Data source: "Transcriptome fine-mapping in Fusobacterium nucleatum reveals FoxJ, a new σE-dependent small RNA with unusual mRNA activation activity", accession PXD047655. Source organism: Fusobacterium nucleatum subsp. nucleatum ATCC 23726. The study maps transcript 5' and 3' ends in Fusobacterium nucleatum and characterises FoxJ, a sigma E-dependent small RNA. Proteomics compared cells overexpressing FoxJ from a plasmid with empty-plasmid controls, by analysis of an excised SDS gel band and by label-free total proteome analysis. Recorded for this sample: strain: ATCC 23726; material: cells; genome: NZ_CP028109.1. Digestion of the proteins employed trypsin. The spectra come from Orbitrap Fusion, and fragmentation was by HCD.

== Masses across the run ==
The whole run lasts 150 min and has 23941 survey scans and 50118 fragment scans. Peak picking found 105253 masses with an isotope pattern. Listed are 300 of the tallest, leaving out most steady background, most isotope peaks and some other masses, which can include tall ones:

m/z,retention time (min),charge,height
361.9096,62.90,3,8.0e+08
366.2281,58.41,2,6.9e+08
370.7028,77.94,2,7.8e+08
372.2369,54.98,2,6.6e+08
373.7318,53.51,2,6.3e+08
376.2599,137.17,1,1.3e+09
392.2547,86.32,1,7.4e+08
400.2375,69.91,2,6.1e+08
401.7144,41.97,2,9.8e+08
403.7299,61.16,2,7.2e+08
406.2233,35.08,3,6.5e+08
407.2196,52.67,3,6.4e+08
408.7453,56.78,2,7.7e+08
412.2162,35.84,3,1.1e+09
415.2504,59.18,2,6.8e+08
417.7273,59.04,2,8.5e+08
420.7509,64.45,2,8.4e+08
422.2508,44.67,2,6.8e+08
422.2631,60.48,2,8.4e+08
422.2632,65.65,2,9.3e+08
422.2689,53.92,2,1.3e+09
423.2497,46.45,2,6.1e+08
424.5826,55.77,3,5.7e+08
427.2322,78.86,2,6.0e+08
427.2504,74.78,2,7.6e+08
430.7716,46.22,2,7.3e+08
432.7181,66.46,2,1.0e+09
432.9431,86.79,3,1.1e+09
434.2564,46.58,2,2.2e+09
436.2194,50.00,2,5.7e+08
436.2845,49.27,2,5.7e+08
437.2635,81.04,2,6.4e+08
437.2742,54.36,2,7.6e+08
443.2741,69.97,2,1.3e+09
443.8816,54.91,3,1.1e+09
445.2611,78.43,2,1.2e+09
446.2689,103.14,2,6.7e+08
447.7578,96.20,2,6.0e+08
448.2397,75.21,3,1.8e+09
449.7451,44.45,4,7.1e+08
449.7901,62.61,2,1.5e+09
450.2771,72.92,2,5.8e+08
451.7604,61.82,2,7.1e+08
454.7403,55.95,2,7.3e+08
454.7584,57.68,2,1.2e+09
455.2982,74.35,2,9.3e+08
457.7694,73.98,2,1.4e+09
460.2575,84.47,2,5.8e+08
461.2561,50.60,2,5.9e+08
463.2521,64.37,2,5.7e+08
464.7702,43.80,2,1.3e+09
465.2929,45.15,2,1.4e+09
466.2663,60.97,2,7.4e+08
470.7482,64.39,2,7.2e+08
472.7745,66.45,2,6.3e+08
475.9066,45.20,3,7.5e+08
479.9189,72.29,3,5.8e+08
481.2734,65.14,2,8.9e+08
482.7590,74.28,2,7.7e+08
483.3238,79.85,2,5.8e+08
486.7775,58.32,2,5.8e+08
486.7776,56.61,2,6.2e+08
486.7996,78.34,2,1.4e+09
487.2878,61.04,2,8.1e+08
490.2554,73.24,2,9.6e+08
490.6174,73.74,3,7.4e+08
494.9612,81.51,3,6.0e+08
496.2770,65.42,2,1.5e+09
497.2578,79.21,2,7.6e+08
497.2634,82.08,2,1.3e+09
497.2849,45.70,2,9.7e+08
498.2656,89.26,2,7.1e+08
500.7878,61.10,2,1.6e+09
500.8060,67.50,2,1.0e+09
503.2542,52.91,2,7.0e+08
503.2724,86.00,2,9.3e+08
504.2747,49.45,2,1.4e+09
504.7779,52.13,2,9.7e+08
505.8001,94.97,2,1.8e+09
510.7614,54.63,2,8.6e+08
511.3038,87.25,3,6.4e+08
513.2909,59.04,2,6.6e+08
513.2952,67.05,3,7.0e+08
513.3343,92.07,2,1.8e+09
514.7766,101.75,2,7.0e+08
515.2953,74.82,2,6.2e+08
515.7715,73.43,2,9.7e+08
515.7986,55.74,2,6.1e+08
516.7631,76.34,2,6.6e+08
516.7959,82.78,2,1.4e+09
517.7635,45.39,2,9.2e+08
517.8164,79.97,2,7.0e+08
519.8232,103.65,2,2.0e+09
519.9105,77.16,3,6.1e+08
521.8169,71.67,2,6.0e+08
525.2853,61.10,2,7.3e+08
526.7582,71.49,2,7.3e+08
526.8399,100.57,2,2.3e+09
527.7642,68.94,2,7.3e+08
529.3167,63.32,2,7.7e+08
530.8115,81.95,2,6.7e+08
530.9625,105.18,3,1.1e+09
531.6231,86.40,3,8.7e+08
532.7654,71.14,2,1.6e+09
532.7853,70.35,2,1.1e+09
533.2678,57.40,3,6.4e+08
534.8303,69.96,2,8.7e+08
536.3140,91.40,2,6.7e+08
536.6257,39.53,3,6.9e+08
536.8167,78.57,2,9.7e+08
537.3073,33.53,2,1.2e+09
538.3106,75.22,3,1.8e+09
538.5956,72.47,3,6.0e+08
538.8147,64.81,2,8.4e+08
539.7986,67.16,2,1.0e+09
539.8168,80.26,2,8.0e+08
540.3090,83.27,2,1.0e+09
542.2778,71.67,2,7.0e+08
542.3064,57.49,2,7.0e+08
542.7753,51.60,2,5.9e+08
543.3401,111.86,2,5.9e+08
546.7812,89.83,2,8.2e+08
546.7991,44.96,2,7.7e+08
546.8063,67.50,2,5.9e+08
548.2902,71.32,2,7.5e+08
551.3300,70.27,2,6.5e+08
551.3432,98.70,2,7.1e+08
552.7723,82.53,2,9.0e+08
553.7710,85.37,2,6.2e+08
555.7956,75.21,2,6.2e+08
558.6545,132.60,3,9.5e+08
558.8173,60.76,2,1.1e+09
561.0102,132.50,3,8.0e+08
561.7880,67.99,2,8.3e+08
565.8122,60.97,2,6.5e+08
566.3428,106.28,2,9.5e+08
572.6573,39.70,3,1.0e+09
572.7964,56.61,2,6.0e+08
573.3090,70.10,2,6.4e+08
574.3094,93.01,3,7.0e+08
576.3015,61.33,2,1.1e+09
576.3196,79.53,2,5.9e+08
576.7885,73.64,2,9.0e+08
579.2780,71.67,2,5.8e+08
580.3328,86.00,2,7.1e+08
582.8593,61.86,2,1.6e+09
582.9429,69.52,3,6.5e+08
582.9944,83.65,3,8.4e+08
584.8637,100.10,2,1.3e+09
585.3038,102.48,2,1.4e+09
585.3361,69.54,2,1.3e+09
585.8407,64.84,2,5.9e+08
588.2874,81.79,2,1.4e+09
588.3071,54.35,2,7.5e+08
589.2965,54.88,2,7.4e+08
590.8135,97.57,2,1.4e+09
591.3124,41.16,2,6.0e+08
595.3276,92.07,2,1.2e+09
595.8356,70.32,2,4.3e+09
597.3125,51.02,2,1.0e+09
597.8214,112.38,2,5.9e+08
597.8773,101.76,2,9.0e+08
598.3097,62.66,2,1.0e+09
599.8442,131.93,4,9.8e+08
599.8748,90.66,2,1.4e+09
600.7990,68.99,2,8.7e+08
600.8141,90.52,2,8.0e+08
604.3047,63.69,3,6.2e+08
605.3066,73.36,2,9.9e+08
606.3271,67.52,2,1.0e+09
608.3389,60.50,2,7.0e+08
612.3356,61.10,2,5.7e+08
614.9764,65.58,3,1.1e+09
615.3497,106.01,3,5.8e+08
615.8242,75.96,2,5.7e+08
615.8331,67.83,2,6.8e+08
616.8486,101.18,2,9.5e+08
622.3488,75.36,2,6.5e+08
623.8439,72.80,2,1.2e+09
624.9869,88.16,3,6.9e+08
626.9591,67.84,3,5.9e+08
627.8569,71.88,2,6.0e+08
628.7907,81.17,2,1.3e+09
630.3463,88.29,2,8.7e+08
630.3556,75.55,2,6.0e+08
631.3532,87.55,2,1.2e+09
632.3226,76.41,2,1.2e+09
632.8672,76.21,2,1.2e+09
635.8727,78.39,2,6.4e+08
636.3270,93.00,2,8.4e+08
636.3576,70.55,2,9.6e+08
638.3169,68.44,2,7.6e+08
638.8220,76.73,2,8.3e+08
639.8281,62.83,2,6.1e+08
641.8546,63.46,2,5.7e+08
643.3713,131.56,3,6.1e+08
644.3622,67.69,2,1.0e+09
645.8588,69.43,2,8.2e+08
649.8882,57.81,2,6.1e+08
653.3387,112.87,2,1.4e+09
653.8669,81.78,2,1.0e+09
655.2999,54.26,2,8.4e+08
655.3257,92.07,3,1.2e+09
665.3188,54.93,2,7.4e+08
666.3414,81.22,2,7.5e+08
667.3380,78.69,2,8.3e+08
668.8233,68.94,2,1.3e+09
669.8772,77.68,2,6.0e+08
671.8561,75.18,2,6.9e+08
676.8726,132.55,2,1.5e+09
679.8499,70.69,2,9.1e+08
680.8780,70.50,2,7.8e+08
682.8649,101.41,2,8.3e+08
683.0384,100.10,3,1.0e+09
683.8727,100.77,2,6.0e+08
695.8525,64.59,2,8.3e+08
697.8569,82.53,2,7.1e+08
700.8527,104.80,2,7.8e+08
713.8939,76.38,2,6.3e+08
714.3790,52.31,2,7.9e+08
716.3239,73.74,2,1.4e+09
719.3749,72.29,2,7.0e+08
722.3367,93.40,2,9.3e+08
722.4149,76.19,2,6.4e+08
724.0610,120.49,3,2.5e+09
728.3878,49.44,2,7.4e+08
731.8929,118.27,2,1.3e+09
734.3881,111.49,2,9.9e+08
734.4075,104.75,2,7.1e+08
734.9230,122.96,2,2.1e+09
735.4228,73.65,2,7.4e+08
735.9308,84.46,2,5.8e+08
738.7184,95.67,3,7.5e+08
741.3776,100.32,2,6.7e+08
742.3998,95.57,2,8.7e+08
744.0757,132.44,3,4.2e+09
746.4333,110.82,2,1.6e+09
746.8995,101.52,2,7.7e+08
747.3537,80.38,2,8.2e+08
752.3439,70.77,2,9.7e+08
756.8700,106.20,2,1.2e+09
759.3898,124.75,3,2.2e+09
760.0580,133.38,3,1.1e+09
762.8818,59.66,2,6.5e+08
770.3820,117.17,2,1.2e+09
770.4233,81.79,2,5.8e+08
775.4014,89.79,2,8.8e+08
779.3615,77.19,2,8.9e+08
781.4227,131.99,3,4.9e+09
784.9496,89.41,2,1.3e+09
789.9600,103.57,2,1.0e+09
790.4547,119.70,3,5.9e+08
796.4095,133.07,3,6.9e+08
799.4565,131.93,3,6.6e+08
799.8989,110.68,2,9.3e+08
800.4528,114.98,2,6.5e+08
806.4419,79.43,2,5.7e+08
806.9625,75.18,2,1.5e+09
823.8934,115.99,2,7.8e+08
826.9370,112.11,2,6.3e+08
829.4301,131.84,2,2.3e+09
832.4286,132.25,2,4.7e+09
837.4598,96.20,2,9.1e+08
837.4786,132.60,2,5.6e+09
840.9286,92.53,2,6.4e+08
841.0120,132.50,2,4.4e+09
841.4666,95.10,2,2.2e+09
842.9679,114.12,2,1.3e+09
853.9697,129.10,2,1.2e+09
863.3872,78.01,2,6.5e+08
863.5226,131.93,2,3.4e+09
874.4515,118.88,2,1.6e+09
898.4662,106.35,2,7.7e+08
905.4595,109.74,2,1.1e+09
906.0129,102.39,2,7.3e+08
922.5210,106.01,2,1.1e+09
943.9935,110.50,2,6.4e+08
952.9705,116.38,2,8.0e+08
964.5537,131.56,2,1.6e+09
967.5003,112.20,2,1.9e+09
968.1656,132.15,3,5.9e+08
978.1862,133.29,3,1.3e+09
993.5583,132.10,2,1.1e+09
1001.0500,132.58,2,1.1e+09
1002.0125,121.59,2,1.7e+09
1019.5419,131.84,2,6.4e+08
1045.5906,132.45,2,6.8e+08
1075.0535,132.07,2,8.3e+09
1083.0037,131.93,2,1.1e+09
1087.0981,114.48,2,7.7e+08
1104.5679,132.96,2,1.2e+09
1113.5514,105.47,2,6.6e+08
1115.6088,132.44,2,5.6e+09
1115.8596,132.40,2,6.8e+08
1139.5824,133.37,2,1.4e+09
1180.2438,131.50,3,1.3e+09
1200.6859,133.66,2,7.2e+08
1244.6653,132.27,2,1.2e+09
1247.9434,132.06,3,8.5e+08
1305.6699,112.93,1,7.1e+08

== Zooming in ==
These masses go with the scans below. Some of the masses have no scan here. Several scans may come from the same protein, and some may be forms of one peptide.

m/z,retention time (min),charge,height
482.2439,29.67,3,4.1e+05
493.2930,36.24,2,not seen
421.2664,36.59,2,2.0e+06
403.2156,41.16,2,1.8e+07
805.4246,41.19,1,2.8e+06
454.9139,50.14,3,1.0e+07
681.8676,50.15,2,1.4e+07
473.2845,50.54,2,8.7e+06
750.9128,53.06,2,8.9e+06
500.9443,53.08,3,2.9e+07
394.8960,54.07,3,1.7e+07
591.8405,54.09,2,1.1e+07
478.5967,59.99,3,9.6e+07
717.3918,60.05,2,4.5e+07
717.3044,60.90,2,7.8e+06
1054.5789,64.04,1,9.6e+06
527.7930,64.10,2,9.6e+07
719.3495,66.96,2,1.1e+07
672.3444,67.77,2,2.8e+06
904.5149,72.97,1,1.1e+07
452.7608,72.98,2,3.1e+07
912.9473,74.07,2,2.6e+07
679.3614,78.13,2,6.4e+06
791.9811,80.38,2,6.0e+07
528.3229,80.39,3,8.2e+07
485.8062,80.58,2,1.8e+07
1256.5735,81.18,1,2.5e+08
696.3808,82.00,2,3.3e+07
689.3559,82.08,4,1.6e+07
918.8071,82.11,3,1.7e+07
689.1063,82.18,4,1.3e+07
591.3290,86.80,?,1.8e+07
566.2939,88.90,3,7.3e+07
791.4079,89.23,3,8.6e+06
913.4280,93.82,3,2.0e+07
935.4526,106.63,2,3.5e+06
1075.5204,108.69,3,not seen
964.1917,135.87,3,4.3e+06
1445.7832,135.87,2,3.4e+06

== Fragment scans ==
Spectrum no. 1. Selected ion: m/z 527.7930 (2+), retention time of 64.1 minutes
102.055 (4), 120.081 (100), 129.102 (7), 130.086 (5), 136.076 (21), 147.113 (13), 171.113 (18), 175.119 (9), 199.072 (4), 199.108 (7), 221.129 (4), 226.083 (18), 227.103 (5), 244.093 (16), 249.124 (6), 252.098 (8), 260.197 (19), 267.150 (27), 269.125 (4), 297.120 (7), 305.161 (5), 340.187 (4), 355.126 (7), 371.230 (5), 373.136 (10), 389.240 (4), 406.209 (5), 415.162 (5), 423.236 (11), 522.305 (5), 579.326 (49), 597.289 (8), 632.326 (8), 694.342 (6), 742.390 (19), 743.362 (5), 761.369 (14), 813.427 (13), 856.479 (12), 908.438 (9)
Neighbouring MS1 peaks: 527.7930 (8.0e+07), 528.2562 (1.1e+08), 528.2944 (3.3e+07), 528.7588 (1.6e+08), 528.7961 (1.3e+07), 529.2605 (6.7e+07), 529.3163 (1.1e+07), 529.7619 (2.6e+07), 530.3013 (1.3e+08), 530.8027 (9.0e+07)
Peptide call: TPPELAADIK
ID confidence: 0.90
Matched peaks:
  147.113 y1
  260.197 y2
  856.479 y8
  199.108 b2
  129.102 y1-H2O
  130.086 y1-NH3
  742.390 y7-NH3
  171.113 a2
  102.055 E immonium
Probably mixed in: ENAYGVTFR (2+, m/z 528.76): y1 175.119, b2 244.093, y3 423.236, y4 522.305, y5 579.326, y7 813.427

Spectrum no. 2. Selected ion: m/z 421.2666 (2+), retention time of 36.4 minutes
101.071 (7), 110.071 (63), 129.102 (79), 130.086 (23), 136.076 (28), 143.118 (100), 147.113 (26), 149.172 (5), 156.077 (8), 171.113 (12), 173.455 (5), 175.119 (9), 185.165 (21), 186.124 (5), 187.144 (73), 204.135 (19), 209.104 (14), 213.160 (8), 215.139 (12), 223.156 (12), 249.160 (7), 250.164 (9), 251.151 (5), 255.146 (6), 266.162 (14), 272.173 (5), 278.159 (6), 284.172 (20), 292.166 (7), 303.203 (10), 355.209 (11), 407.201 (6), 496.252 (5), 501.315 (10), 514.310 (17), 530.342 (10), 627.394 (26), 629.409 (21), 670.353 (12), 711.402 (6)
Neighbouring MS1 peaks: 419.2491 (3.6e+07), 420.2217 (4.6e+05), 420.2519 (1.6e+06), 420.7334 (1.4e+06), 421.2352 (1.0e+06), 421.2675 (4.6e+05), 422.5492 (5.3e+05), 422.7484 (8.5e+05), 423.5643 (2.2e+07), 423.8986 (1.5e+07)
Peptide call: TLLNKPR
ID confidence: 0.50
Matched peaks:
  175.119 y1
  272.173 y2
  514.310 y4
  627.394 y5
  215.139 b2
  255.146 y2-NH3
  187.144 a2

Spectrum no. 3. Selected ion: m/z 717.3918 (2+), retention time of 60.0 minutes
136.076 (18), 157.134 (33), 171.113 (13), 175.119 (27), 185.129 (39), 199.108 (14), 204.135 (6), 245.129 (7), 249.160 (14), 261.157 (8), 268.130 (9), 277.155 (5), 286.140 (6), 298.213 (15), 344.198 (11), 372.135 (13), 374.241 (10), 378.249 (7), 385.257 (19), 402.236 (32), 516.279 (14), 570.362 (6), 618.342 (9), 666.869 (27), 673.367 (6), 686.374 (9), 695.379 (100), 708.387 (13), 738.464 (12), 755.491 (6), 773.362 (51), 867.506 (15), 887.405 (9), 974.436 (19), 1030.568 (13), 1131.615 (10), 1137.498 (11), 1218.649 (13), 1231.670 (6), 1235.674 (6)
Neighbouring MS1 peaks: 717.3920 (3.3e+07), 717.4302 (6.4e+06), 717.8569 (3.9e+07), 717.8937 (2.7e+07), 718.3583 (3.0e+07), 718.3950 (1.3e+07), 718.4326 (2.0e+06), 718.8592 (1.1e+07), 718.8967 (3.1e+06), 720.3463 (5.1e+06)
Peptide call: TPSTYETIRPLR
ID confidence: 0.99
Matched peaks:
  175.119 y1
  385.257 y3
  755.491 y6
  378.249 y6²⁺
  1235.674 y10
  618.342 y10²⁺
  666.869 y11²⁺
  199.108 b2
  286.140 b3
  738.464 y6-NH3
  867.506 y7-NH3
  1030.568 y8-NH3
  1131.615 y9-NH3
  1218.649 y10-NH3
  268.130 b3-H2O
  171.113 a2
  708.387 p-H2O²⁺
  136.076 Y immonium
Probably mixed in: AILYSNPC(+57.02)NPTGK (2+, m/z 717.86): b2 185.129, y2 204.135, b3 298.213, y4 402.236, y5 516.279, y7 773.362, y8 887.405, y9 974.436, y10 1137.498

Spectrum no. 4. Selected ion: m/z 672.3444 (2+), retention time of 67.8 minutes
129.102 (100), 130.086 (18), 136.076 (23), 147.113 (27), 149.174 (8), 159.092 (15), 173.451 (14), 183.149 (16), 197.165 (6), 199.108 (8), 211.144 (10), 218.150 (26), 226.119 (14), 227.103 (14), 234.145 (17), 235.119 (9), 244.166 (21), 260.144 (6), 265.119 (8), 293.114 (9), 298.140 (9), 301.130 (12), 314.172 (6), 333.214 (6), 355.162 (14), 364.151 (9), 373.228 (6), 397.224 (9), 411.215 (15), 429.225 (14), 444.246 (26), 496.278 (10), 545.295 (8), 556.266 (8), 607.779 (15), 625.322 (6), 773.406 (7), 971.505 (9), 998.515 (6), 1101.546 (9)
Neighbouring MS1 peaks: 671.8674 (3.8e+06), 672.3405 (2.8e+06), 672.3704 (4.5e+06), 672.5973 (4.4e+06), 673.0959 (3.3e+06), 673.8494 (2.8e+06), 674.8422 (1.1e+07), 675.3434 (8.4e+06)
Peptide call: IEYAELYDISK
ID confidence: 0.80
Matched peaks:
  147.113 y1
  234.145 y2
  625.322 y5
  1101.546 y9
  129.102 y1-H2O
  130.086 y1-NH3
  444.246 y4-H2O
  314.172 internal AEL
  364.151 internal EYA
  136.076 Y immonium

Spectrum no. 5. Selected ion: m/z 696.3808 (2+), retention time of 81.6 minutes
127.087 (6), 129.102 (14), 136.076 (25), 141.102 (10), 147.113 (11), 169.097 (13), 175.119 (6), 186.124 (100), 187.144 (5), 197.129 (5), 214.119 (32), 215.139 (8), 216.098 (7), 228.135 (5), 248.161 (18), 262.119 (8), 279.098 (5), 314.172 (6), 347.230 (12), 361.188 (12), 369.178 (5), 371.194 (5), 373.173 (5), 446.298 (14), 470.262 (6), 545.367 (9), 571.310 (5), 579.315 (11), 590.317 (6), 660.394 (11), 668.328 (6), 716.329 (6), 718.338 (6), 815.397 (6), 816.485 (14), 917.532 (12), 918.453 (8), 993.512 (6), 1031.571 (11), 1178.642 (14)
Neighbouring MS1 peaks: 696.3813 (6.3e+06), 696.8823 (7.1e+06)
Peptide call: NVFNTGVDVVVTK
ID confidence: 0.99
Matched peaks:
  147.113 y1
  248.161 y2
  347.230 y3
  446.298 y4
  545.367 y5
  660.394 y6
  816.485 y8
  917.532 y9
  1031.571 y10
  1178.642 y11
  214.119 b2
  361.188 b3
  129.102 y1-H2O
  186.124 a2
  216.098 internal NT
  262.119 internal FN
  314.172 internal VDV
  371.194 internal GVDV
  373.173 internal TGVD

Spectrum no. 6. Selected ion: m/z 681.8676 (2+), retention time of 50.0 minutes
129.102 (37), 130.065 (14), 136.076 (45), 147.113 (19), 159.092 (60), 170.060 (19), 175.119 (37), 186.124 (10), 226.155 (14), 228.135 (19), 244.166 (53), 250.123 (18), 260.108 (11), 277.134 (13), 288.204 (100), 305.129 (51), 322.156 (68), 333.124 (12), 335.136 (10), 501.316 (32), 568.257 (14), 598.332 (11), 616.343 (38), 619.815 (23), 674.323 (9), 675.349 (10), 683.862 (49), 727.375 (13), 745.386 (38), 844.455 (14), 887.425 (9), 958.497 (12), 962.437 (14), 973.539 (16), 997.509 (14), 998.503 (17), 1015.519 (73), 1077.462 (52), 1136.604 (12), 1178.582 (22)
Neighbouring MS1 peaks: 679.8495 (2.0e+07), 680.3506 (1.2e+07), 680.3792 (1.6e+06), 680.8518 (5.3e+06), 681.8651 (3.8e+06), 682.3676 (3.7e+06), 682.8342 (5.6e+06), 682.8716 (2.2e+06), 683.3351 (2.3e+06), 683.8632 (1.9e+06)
Peptide call: GAVYGKEELTAPK
ID confidence: 0.90
Matched peaks:
  147.113 y1
  244.166 y2
  228.135 b3
  129.102 y1-H2O
  226.155 y2-H2O
  136.076 Y immonium

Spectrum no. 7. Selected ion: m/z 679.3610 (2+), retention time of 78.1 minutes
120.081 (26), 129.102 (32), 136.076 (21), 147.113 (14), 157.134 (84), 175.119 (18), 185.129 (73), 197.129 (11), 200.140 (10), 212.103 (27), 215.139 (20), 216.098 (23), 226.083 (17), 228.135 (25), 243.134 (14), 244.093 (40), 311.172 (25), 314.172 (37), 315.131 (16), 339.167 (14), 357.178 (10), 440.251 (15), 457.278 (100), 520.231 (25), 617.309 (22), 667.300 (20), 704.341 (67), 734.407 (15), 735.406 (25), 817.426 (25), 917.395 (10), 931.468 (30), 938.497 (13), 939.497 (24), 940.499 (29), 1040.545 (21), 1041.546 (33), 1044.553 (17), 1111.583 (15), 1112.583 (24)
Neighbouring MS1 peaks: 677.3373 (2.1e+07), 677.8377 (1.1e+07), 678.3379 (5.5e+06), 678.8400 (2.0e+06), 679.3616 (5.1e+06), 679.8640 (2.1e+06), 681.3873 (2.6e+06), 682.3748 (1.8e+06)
Peptide call: ALELNISC(+57.02)PNVK
ID confidence: 0.99
Matched peaks:
  147.113 y1
  457.278 y4
  617.309 y5
  704.341 y6
  817.426 y7
  931.468 y8
  1044.553 y9
  185.129 b2
  314.172 b3
  129.102 y1-H2O
  440.251 y4-NH3
  157.134 a2
  200.140 internal LN-CO
  212.103 internal PN
  215.139 internal LE-CO
  228.135 internal LN
  243.134 internal LE
  311.172 internal PNV
  339.167 internal ELN-H2O
  357.178 internal ELN

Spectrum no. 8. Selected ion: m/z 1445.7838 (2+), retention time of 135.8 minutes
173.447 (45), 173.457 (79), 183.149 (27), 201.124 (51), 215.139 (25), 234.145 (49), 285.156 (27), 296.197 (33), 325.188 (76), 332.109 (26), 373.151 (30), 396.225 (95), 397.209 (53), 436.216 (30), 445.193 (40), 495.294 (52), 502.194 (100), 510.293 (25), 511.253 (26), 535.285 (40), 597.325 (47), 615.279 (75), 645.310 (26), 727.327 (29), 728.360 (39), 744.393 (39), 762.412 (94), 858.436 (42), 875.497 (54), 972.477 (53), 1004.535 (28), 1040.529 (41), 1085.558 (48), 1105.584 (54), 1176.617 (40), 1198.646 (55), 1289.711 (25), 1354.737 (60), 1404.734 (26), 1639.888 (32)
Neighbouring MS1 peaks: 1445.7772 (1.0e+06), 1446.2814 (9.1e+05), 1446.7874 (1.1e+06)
Peptide call: VTISEDPLNAVINGIGVLLNNFSLYSK
ID confidence: 0.99
Matched peaks:
  234.145 y2
  397.209 y3
  510.293 y4
  597.325 y5
  744.393 y6
  858.436 y7
  972.477 y8
  1085.558 y9
  1198.646 y10
  1354.737 y12
  201.124 b2
  645.310 b6
  1040.529 b10
  296.197 b3-H2O
  285.156 internal NAV
  325.188 internal PLN
  332.109 internal SED
  396.225 internal PLNA
  445.193 internal ISED
  495.294 internal PLNAV
  511.253 internal FSLY

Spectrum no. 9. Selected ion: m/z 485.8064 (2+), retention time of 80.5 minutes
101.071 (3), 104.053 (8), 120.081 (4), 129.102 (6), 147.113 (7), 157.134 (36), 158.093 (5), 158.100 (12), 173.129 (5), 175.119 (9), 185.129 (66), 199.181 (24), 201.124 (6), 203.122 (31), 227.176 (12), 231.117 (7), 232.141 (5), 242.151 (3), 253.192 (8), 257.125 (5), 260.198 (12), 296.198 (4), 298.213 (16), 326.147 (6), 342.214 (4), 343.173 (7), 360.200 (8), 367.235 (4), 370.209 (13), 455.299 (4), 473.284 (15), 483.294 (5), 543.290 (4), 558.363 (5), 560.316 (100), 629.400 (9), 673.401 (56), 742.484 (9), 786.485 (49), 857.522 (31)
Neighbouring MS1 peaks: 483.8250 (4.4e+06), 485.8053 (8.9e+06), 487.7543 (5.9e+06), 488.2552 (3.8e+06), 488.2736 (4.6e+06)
Peptide call: IALISLQGR
ID confidence: 0.99
Matched peaks:
  175.119 y1
  232.141 y2
  360.200 y3
  473.284 y4
  560.316 y5
  673.401 y6
  786.485 y7
  857.522 y8
  185.129 b2
  298.213 b3
  158.093 y1-NH3
  343.173 y3-NH3
  543.290 y5-NH3
  157.134 a2
  173.129 internal IS-CO
  199.181 internal LI-CO
  201.124 internal IS
  227.176 internal LI
  242.151 internal LQ
  101.071 Q immonium

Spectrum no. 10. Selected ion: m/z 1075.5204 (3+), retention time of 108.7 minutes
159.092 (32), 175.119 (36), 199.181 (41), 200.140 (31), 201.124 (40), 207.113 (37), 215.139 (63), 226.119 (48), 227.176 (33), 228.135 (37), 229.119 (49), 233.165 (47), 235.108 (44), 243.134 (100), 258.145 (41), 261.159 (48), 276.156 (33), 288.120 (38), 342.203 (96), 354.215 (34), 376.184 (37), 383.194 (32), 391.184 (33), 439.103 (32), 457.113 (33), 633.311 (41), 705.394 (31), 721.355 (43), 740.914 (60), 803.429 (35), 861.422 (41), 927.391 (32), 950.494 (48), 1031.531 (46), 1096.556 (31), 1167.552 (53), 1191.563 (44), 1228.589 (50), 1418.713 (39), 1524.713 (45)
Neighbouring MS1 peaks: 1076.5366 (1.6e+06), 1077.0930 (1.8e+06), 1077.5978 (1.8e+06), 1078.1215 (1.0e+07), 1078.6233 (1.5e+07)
Peptide call: FLTSLPQKFEVAEGDEQ(+0.98)LC(+57.02)GIEVEIDEK
ID confidence: 0.35
Alternative assignments: FLTSLPQ(+0.98)KFEVAEGDEQLC(+57.02)GIEVEIDEK - 0.35; FLTSLPQKFEVAEGDEQLC(+57.02)GIEVEIDEK picked at isotope +1 - 0.20
Matched peaks for the leading candidate:
  276.156 y2
  391.184 y3
  633.311 y5
  861.422 y7
  1031.531 y9
  1191.563 y10
  261.159 b2
  258.145 y2-H2O
  233.165 a2
  342.203 internal IEV
  354.215 internal PQK

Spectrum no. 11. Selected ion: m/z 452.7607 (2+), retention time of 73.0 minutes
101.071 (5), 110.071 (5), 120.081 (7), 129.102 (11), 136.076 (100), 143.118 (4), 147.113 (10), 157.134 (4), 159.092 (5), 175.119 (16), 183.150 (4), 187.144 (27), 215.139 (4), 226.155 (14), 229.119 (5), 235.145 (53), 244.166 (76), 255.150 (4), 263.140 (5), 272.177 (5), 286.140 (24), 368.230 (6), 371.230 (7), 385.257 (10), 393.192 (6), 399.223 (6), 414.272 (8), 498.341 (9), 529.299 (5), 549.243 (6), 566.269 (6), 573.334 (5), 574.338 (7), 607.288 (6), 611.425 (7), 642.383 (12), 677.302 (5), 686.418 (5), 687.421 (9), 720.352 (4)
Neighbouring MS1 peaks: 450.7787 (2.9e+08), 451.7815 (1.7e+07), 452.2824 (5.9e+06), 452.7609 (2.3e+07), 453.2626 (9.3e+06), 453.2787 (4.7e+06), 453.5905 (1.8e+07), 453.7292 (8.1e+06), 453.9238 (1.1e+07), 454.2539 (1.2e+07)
Peptide call: YVLN(+0.98)GLPK
ID confidence: 0.99
Matched peaks:
  147.113 y1
  244.166 y2
  414.272 y4
  529.299 y5
  642.383 y6
  371.230 y7²⁺
  263.140 b2
  129.102 y1-H2O
  226.155 y2-H2O
  235.145 a2
  229.119 internal LN(+0.98)
  286.140 internal LN(+0.98)G
  399.223 internal LN(+0.98)GL
  136.076 Y immonium

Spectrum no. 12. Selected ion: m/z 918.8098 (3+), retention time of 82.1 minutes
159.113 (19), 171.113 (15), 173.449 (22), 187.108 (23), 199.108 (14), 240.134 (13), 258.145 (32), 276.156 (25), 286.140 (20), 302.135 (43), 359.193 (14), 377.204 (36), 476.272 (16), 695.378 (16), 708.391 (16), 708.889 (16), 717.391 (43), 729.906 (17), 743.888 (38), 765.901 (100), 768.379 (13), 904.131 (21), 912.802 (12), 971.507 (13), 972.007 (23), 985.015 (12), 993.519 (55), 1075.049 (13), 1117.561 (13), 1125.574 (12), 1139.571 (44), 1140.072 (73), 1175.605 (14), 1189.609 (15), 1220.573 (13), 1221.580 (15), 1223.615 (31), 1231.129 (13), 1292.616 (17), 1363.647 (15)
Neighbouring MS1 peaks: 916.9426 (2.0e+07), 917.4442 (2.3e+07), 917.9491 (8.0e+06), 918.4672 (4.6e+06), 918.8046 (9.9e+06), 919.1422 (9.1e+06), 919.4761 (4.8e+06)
Peptide call: TPSTYETIRPLRN(+0.98)GVIADYEVTEK picked at isotope +1
ID confidence: 0.90
Matched peaks:
  276.156 y2
  377.204 y3
  476.272 y4
  768.379 y6
  1223.615 y11
  199.108 b2
  286.140 b3
  708.391 b12²⁺
  765.901 b13²⁺
  993.519 b18²⁺
  1075.049 b19²⁺
  1139.571 b20²⁺
  359.193 y3-H2O
  1175.605 y20-NH3²⁺
  985.015 b18-NH3²⁺
  171.113 a2
  258.145 a3
  912.802 p-NH3³⁺
  708.889 b12²⁺+i
  1140.072 b20²⁺+i

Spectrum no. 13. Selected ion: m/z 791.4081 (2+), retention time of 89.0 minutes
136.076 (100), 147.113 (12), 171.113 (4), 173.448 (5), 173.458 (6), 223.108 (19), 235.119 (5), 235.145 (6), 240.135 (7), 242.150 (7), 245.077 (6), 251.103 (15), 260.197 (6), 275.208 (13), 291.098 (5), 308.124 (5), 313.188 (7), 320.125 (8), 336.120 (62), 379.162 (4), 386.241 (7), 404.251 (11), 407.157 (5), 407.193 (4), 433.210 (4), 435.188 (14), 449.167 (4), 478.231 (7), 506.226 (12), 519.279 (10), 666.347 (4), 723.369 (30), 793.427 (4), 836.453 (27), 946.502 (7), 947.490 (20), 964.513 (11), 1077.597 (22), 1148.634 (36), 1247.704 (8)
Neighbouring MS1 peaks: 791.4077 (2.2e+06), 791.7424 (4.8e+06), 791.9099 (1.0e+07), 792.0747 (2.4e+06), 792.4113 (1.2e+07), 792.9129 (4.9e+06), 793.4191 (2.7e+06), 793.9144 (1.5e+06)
Peptide call: unknown
Some peaks fit a peptide that may have been co-isolated: DGYVALQLGFDEKK (2+, m/z 791.91): y1 147.113, y2 275.208, b3 336.120, y3 404.251, b4 435.188, b5 506.226, y4 519.279, y5 666.347, y6 723.369, y7 836.453, y8 964.513, y9 1077.597, y10 1148.634, y11 1247.704

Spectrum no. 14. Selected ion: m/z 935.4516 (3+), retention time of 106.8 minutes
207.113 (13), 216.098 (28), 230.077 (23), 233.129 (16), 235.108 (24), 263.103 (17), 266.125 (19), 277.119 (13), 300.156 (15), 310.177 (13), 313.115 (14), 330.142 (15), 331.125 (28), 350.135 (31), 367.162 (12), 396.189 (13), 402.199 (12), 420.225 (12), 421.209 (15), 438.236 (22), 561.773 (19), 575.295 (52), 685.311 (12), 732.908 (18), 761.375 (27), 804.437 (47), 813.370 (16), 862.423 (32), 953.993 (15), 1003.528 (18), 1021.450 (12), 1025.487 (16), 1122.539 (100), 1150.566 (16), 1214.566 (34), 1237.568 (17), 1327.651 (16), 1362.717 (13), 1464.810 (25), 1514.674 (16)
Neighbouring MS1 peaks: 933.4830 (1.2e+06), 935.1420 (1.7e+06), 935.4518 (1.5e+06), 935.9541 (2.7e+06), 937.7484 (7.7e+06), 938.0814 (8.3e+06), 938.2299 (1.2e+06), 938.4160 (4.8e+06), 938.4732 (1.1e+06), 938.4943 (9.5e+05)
Peptide call: not identified

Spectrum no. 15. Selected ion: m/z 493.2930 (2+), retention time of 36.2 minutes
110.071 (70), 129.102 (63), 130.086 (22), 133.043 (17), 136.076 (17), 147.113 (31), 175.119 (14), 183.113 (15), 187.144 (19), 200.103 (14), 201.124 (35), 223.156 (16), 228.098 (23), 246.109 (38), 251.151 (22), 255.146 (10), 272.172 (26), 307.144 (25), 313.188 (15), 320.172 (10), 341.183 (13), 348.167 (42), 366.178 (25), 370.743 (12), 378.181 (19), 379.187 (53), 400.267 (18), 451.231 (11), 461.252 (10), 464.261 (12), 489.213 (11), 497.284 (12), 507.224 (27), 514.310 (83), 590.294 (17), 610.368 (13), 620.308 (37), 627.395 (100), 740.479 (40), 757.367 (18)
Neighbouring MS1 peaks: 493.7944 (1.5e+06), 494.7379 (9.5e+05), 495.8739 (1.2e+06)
Peptide call: SGTLLNKPR
ID confidence: 0.99
Matched peaks:
  175.119 y1
  272.172 y2
  400.267 y3
  514.310 y4
  627.395 y5
  740.479 y6
  370.743 y6²⁺
  246.109 b3
  255.146 y2-NH3
  497.284 y4-NH3
  610.368 y5-NH3
  228.098 b3-H2O
  341.183 b4-H2O
Probably mixed in: EVHLEAC(+57.02)K (2+, m/z 493.24): y1 147.113, y2 307.144, b3 366.178, y3 378.181, y4 507.224, y5 620.308, y6 757.367

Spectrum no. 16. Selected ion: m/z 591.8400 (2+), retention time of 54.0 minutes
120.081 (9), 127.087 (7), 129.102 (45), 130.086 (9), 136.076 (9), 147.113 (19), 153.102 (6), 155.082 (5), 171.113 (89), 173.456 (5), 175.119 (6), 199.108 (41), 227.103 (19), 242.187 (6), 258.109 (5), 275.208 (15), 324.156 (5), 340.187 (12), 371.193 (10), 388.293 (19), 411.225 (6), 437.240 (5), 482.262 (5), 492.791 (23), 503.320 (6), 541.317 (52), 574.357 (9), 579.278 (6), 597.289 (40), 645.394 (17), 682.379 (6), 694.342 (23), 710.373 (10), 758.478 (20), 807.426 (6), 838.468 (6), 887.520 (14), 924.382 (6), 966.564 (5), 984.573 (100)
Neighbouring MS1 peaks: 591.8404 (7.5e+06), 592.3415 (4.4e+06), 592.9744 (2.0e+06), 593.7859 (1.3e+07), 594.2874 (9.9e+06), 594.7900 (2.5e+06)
Relative to scan 1, the neutral mass is about 128.09 Da heavier. Shared peaks include scan 1's b2 and y1. Shifted by that mass: scan 1's y2 to 388.293 (y3 here), y8 to 984.573 (y9 here).
Peptide call: TPPELAADIKK
ID confidence: 0.99
Matched peaks:
  147.113 y1
  275.208 y2
  388.293 y3
  503.320 y4
  574.357 y5
  645.394 y6
  758.478 y7
  887.520 y8
  984.573 y9
  492.791 y9²⁺
  541.317 y10²⁺
  199.108 b2
  129.102 y1-H2O
  130.086 y1-NH3
  966.564 y9-H2O
  171.113 a2
  227.103 internal PE
  242.187 internal IK
  258.109 internal AAD
  324.156 internal PPE
  340.187 internal PEL
  371.193 internal LAAD
  411.225 internal PELA
  437.240 internal PPEL
  482.262 internal PELAA
  597.289 internal PELAAD

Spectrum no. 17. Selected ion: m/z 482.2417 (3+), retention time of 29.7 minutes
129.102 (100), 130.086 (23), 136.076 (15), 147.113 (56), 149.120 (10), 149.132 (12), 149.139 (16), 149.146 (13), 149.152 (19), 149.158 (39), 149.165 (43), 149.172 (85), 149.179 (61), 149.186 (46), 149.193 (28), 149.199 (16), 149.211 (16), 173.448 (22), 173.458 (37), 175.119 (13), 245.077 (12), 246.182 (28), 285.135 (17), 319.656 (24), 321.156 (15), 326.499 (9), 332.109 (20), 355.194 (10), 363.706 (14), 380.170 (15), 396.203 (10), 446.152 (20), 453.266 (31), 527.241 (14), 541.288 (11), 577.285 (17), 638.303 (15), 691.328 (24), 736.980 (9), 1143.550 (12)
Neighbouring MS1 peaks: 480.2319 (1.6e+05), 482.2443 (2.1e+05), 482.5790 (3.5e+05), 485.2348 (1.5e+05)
Peptide call: no confident match

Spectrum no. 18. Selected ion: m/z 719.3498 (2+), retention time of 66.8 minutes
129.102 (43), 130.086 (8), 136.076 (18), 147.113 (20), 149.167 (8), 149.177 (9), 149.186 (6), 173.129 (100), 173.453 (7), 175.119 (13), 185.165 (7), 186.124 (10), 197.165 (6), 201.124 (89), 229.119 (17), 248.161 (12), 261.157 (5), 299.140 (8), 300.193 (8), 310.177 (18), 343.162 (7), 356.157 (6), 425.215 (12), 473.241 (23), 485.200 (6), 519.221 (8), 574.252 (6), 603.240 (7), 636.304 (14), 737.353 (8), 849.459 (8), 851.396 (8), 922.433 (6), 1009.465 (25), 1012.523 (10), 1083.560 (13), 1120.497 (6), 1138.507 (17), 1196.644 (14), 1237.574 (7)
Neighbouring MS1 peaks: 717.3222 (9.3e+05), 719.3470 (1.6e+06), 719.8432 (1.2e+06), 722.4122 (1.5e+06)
Peptide call: SLVESANTYYYK
ID confidence: 0.99
Matched peaks:
  147.113 y1
  310.177 y2
  473.241 y3
  636.304 y4
  737.353 y5
  851.396 y6
  922.433 y7
  1009.465 y8
  1138.507 y9
  1237.574 y10
  201.124 b2
  300.193 b3
  129.102 y1-H2O
  130.086 y1-NH3
  1120.497 y9-H2O
  173.129 a2
  229.119 internal VE
  136.076 Y immonium

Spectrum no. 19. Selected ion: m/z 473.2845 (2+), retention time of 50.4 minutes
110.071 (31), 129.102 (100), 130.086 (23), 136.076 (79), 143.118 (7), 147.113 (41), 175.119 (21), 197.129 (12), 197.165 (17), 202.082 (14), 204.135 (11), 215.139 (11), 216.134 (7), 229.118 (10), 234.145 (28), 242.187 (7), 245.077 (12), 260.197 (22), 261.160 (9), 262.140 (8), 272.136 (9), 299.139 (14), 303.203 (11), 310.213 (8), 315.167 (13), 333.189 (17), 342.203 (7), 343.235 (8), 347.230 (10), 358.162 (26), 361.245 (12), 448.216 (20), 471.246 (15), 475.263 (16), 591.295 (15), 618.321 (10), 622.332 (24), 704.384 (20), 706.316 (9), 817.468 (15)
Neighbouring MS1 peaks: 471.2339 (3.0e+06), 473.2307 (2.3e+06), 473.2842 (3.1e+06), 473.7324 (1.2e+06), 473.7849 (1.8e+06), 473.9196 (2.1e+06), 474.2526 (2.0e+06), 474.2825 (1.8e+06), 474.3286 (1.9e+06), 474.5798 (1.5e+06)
Peptide call: KLIDEISK
ID confidence: 0.99
Matched peaks:
  147.113 y1
  234.145 y2
  347.230 y3
  591.295 y5
  704.384 y6
  817.468 y7
  242.187 b2
  129.102 y1-H2O
  130.086 y1-NH3
  216.134 y2-H2O
  342.203 internal LID
  358.162 internal IDE
  471.246 internal LIDE

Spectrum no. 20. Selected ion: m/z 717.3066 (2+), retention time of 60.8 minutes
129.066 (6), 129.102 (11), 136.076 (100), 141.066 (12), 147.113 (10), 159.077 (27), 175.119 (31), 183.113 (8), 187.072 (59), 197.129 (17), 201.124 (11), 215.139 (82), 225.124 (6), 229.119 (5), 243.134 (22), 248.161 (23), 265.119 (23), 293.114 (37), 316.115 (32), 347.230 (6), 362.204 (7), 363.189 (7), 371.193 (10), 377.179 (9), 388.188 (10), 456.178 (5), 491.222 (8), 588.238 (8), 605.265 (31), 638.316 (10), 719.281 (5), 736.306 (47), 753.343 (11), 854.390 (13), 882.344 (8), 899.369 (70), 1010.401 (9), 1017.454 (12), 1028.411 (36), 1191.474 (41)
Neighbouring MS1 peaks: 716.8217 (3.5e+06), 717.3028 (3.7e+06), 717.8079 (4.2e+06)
Peptide call: EIYEYMNNSDR
ID confidence: 0.99
Matched peaks:
  175.119 y1
  377.179 y3
  491.222 y4
  605.265 y5
  736.306 y6
  899.369 y7
  1028.411 y8
  1191.474 y9
  243.134 b2
  588.238 y5-NH3
  719.281 y6-NH3
  882.344 y7-NH3
  1010.401 y8-H2O
  225.124 b2-H2O
  388.188 b3-H2O
  215.139 a2
  265.119 internal YE-CO
  293.114 internal YE
  456.178 internal YEY
  136.076 Y immonium

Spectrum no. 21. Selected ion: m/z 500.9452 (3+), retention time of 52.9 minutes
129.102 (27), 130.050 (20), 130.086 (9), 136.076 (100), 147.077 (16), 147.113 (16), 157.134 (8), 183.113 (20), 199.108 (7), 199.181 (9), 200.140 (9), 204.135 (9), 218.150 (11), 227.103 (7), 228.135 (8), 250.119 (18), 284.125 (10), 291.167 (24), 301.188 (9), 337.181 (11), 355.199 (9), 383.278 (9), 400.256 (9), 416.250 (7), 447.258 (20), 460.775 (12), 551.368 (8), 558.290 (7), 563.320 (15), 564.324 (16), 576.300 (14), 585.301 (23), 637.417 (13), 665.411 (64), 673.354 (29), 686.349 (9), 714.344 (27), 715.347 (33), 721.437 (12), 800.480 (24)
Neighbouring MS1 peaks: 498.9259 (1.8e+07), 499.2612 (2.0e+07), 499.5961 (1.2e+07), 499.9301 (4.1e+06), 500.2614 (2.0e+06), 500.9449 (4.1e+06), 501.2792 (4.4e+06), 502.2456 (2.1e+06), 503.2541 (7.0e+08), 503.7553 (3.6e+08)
Peptide call: ILRPANYPEGVSGK
ID confidence: 0.99
Matched peaks:
  147.113 y1
  204.135 y2
  291.167 y3
  447.258 y5
  576.300 y6
  673.354 y7
  337.181 y7²⁺
  383.278 b3
  551.368 b5
  665.411 b6
  129.102 y1-H2O
  130.086 y1-NH3
  558.290 y6-H2O
  199.181 a2
  637.417 a6
  199.108 internal PE-CO
  227.103 internal PE
  284.125 internal PEG
  136.076 Y immonium

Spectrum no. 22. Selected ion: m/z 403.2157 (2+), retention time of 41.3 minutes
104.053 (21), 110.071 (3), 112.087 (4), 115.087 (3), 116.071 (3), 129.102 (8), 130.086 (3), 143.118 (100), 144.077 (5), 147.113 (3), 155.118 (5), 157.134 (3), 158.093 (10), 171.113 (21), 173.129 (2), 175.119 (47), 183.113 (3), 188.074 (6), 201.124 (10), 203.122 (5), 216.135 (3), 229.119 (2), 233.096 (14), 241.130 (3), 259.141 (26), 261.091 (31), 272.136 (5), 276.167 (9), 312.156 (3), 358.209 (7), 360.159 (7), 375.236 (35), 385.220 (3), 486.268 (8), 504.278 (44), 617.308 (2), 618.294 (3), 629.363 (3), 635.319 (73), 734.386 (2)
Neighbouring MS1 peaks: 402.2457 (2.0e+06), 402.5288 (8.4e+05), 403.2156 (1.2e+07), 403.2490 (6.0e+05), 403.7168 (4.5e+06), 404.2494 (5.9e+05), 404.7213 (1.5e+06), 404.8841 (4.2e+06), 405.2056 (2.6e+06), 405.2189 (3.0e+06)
Peptide call: AVMEVTR
ID confidence: 0.99
Matched peaks:
  175.119 y1
  276.167 y2
  375.236 y3
  504.278 y4
  635.319 y5
  734.386 y6
  171.113 b2
  158.093 y1-NH3
  259.141 y2-NH3
  358.209 y3-NH3
  486.268 y4-H2O
  617.308 y5-H2O
  618.294 y5-NH3
  143.118 a2
  173.129 internal VT-CO
  183.113 internal VT-H2O
  201.124 internal VT
  229.119 internal EV
  233.096 internal ME-CO
  261.091 internal ME
  360.159 internal VME
  104.053 M immonium
  112.087 R-NH3 immonium

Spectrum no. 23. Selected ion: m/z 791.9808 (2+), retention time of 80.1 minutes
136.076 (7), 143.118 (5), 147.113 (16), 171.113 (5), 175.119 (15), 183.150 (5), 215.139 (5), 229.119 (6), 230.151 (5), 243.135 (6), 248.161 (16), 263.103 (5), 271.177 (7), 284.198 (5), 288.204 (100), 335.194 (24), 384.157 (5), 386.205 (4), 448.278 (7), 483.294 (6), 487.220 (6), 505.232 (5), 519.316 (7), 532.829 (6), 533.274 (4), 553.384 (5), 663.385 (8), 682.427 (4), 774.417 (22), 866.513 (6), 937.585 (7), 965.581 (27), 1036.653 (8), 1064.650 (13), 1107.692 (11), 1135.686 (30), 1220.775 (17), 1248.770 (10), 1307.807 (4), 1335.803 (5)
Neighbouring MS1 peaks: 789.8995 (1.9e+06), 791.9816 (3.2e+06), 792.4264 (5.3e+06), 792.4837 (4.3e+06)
Peptide call: GIILREPSVVAISTK
ID confidence: 0.99
Matched peaks:
  147.113 y1
  248.161 y2
  335.194 y3
  448.278 y4
  519.316 y5
  171.113 b2
  284.198 b3
  553.384 b5
  682.427 b6
  866.513 b8
  965.581 b9
  483.294 b9²⁺
  1064.650 b10
  532.829 b10²⁺
  1135.686 b11
  1248.770 b12
  1335.803 b13
  230.151 y2-H2O
  143.118 a2
  937.585 a9
  1036.653 a10
  1107.692 a11
  1220.775 a12
  1307.807 a13

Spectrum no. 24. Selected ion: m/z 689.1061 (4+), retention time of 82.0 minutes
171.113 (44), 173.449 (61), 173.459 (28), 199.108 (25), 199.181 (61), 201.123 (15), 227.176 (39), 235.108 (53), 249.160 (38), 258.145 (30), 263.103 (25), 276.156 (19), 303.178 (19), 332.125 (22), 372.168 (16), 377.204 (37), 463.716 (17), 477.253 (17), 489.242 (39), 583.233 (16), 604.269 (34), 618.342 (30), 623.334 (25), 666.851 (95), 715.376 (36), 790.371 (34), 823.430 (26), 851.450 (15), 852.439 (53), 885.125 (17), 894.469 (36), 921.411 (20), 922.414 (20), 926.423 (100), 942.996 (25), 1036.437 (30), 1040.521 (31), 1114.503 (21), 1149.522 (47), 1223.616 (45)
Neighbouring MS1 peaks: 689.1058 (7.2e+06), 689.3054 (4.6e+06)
Peptide call: TPSTYETIR(+0.98)PLRNGVIADYEVTEK
ID confidence: 0.20
Alternative assignments: TPSTYETIRPLRN(+0.98)GVIADYEVTEK - 0.10; TPSTYETIRPLR(+0.98)NGVIADYEVTEK - 0.10
Matched peaks for the leading candidate:
  276.156 y2
  377.204 y3
  1223.616 y11
  823.430 y21³⁺
  199.108 b2
  171.113 a2
  258.145 a3

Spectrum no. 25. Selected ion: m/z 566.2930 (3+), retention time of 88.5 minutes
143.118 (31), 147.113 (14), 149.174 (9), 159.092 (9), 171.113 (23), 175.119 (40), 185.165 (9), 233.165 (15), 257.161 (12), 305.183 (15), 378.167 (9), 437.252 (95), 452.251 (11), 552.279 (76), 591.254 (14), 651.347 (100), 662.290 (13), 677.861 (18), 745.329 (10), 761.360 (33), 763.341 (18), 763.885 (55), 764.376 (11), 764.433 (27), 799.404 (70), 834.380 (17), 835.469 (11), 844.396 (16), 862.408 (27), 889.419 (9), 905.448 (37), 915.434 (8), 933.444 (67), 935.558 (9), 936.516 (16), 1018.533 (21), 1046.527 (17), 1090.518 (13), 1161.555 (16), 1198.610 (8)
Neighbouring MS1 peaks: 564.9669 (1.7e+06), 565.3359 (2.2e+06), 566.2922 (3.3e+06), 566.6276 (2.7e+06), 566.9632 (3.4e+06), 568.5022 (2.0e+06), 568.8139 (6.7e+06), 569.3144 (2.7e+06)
Peptide call: VAGDRFDTAIVDYVR
ID confidence: 0.99
Matched peaks:
  175.119 y1
  437.252 y3
  552.279 y4
  651.347 y5
  764.433 y6
  835.469 y7
  936.516 y8
  1198.610 y10
  677.861 y11²⁺
  763.885 y13²⁺
  799.404 y14²⁺
  171.113 b2
  761.360 b7
  862.408 b8
  933.444 b9
  1046.527 b10
  257.161 y2-NH3
  844.396 b8-H2O
  915.434 b9-H2O
  143.118 a2
  905.448 a9
  1018.533 a10
  378.167 internal VDY

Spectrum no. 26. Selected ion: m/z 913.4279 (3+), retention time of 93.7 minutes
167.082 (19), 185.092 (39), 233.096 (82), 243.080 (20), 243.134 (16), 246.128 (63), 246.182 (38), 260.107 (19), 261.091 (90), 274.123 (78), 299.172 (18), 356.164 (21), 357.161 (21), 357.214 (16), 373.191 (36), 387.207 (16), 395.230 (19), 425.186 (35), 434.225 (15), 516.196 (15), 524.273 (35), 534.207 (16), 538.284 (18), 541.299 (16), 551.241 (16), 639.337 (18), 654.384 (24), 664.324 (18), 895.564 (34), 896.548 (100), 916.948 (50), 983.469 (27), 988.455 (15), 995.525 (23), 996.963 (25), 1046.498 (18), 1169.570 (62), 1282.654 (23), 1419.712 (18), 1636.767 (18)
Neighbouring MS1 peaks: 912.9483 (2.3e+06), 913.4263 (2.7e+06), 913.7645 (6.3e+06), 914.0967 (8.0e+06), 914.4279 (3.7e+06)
Peptide call: EMIC(+57.02)IVC(+57.02)PVGC(+57.02)HISVNTETYEVK
ID confidence: 0.99
Matched peaks:
  246.182 y2
  538.284 y4
  639.337 y5
  983.469 y8
  1169.570 y10
  1282.654 y11
  1419.712 y12
  1636.767 y14
  916.948 y16²⁺
  996.963 y17²⁺
  1046.498 y18²⁺
  261.091 b2
  534.207 b4
  357.214 y3-H2O
  988.455 y17-NH3²⁺
  243.080 b2-H2O
  356.164 b3-H2O
  516.196 b4-H2O
  233.096 a2
  246.128 internal IC(+57.02)-CO
  260.107 internal VC(+57.02)
  274.123 internal IC(+57.02)
  357.161 internal VC(+57.02)P
  373.191 internal C(+57.02)IV
  387.207 internal IC(+57.02)I
  551.241 internal PVGC(+57.02)H
  664.324 internal PVGC(+57.02)HI

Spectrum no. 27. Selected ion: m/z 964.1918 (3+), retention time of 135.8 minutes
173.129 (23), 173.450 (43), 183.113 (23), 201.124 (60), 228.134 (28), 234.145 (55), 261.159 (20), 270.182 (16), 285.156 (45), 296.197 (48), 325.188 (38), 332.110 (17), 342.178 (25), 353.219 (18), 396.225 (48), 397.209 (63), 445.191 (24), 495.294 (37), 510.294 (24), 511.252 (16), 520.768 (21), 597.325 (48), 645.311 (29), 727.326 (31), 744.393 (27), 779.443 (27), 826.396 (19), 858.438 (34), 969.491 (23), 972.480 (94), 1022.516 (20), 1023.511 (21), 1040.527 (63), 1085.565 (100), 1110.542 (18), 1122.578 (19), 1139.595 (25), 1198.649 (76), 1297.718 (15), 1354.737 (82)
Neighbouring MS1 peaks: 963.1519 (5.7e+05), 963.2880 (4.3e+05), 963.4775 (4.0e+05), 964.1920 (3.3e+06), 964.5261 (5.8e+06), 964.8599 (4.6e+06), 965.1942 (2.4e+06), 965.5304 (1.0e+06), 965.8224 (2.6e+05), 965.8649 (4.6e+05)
Same neutral mass as scan 8, in a different charge state and at about the same time. Recurring here: scan 8's y4, y5, y6, y7, y8, y9, y10 and y12.
Peptide call: VTISEDPLNAVINGIGVLLNNFSLYSK
ID confidence: 0.99
Matched peaks:
  234.145 y2
  397.209 y3
  510.294 y4
  597.325 y5
  744.393 y6
  858.438 y7
  972.480 y8
  1085.565 y9
  1198.649 y10
  1297.718 y11
  1354.737 y12
  201.124 b2
  645.311 b6
  969.491 b9
  1040.527 b10
  1139.595 b11
  183.113 b2-H2O
  296.197 b3-H2O
  1022.516 b10-H2O
  1122.578 b11-NH3
  173.129 a2
  228.134 internal LN
  270.182 internal IGV
  285.156 internal NAV
  325.188 internal PLN
  332.110 internal SED
  342.178 internal LNN
  396.225 internal PLNA
  445.191 internal ISED
  495.294 internal PLNAV
  511.252 internal FSLY
  1023.511 b10-H2O+i

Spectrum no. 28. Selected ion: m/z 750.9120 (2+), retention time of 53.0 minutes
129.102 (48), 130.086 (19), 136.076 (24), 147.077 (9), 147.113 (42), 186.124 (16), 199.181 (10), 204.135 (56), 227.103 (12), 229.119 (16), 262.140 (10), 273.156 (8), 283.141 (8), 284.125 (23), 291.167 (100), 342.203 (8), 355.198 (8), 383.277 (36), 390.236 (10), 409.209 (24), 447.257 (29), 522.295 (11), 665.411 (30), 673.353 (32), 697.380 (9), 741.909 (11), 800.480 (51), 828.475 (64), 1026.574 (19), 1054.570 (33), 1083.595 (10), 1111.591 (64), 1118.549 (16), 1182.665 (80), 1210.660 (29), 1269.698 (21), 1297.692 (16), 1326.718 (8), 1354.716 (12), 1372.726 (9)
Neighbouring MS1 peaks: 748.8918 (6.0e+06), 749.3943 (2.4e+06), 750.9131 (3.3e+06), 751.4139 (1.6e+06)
Same neutral mass as scan 21, in a different charge state and at about the same time. Shared peaks include that scan's b3, b6, y1, y2, y3, y5 and y7.
Peptide call: ILRPANYPEGVSGK
ID confidence: 0.99
Matched peaks:
  147.113 y1
  204.135 y2
  291.167 y3
  390.236 y4
  447.257 y5
  673.353 y7
  1118.549 y11
  383.277 b3
  665.411 b6
  828.475 b7
  1054.570 b9
  1111.591 b10
  1210.660 b11
  1297.692 b12
  1354.716 b13
  129.102 y1-H2O
  130.086 y1-NH3
  186.124 y2-H2O
  273.156 y3-H2O
  199.181 a2
  800.480 a7
  1026.574 a9
  1083.595 a10
  1182.665 a11
  1269.698 a12
  1326.718 a13
  741.909 p-H2O²⁺
  227.103 internal PE
  283.141 internal PAN
  284.125 internal PEG
  136.076 Y immonium

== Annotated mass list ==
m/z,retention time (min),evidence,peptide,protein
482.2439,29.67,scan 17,unknown,-
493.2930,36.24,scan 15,SGTLLNKPR,ppx
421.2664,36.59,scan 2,TLLNKPR (uncertain),"ppx, if the peptide is right"
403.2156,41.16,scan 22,AVMEVTR,ppx
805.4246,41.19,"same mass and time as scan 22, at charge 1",AVMEVTR,ppx
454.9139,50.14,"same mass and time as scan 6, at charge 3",GAVYGKEELTAPK,Molybdopterin oxidoreductase (D5RC46)
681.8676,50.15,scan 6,GAVYGKEELTAPK,Molybdopterin oxidoreductase (D5RC46)
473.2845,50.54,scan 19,KLIDEISK,Putative metallophosphoesterase (D5RF93)
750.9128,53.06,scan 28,ILRPANYPEGVSGK,Putative metallophosphoesterase (D5RF93)
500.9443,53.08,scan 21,ILRPANYPEGVSGK,Putative metallophosphoesterase (D5RF93)
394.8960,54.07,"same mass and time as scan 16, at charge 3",TPPELAADIKK,ppx
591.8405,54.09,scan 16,TPPELAADIKK,ppx
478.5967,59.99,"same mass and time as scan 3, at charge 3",TPSTYETIRPLR,ppx
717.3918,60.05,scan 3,TPSTYETIRPLR,ppx
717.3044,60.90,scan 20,EIYEYMNNSDR,Putative metallophosphoesterase (D5RF93)
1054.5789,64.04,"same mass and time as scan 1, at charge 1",TPPELAADIK,ppx
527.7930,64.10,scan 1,TPPELAADIK,ppx
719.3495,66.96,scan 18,SLVESANTYYYK,mrdA
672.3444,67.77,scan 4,IEYAELYDISK (uncertain),"pyrD, if the peptide is right"
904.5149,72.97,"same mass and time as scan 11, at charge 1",YVLN(+0.98)GLPK,ppx
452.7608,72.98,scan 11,YVLN(+0.98)GLPK,ppx
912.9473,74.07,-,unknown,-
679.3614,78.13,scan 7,ALELNISC(+57.02)PNVK,pyrD
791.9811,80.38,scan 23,GIILREPSVVAISTK,ppx
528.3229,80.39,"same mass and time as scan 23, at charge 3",GIILREPSVVAISTK,ppx
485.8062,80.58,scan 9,IALISLQGR,Putative metallophosphoesterase (D5RF93)
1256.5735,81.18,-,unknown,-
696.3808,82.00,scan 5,NVFNTGVDVVVTK,Molybdopterin oxidoreductase (D5RC46)
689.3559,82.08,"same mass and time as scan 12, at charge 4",TPSTYETIRPLRN(+0.98)GVIADYEVTEK picked at isotope +1,ppx
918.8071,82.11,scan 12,TPSTYETIRPLRN(+0.98)GVIADYEVTEK picked at isotope +1,ppx
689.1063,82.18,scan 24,TPSTYETIR(+0.98)PLRNGVIADYEVTEK (only a guess),"ppx, if the peptide is right"
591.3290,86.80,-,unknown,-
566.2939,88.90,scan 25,VAGDRFDTAIVDYVR,ppx
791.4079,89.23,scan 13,unknown,-
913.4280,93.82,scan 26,EMIC(+57.02)IVC(+57.02)PVGC(+57.02)HISVNTETYEVK,Molybdopterin oxidoreductase (D5RC46)
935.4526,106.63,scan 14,unknown,-
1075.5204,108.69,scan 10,FLTSLPQKFEVAEGDEQ(+0.98)LC(+57.02)GIEVEIDEK (uncertain),Putative metallophosphoesterase (D5RF93)
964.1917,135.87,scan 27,VTISEDPLNAVINGIGVLLNNFSLYSK,ppx
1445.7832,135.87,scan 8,VTISEDPLNAVINGIGVLLNNFSLYSK,ppx

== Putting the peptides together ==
- Scans 1, 3, 8, 11, 12, 15, 16, 22, 23, 25 and 27: 10 peptides of Cell shape-determining protein MreB (ppx, D5RDX3). These scans cover residues 39-53, 71-94, 105-113, 129-135, 193-207, 244-251, 282-292 and 319-345 of its 354 residues. Scans 2 and 24 may belong here too.
- Scans 5, 6 and 26: 3 peptides of Molybdopterin oxidoreductase (HMPREF0397_0781, D5RC46). These scans cover residues 4-26, 33-45 and 100-112 of its 114 residues.
- Scans 9, 10, 19, 20, 21 and 28: 5 peptides of Putative metallophosphoesterase (HMPREF0397_1878, D5RF93). These scans cover residues 72-96, 109-117, 132-139 and 216-243 of its 263 residues.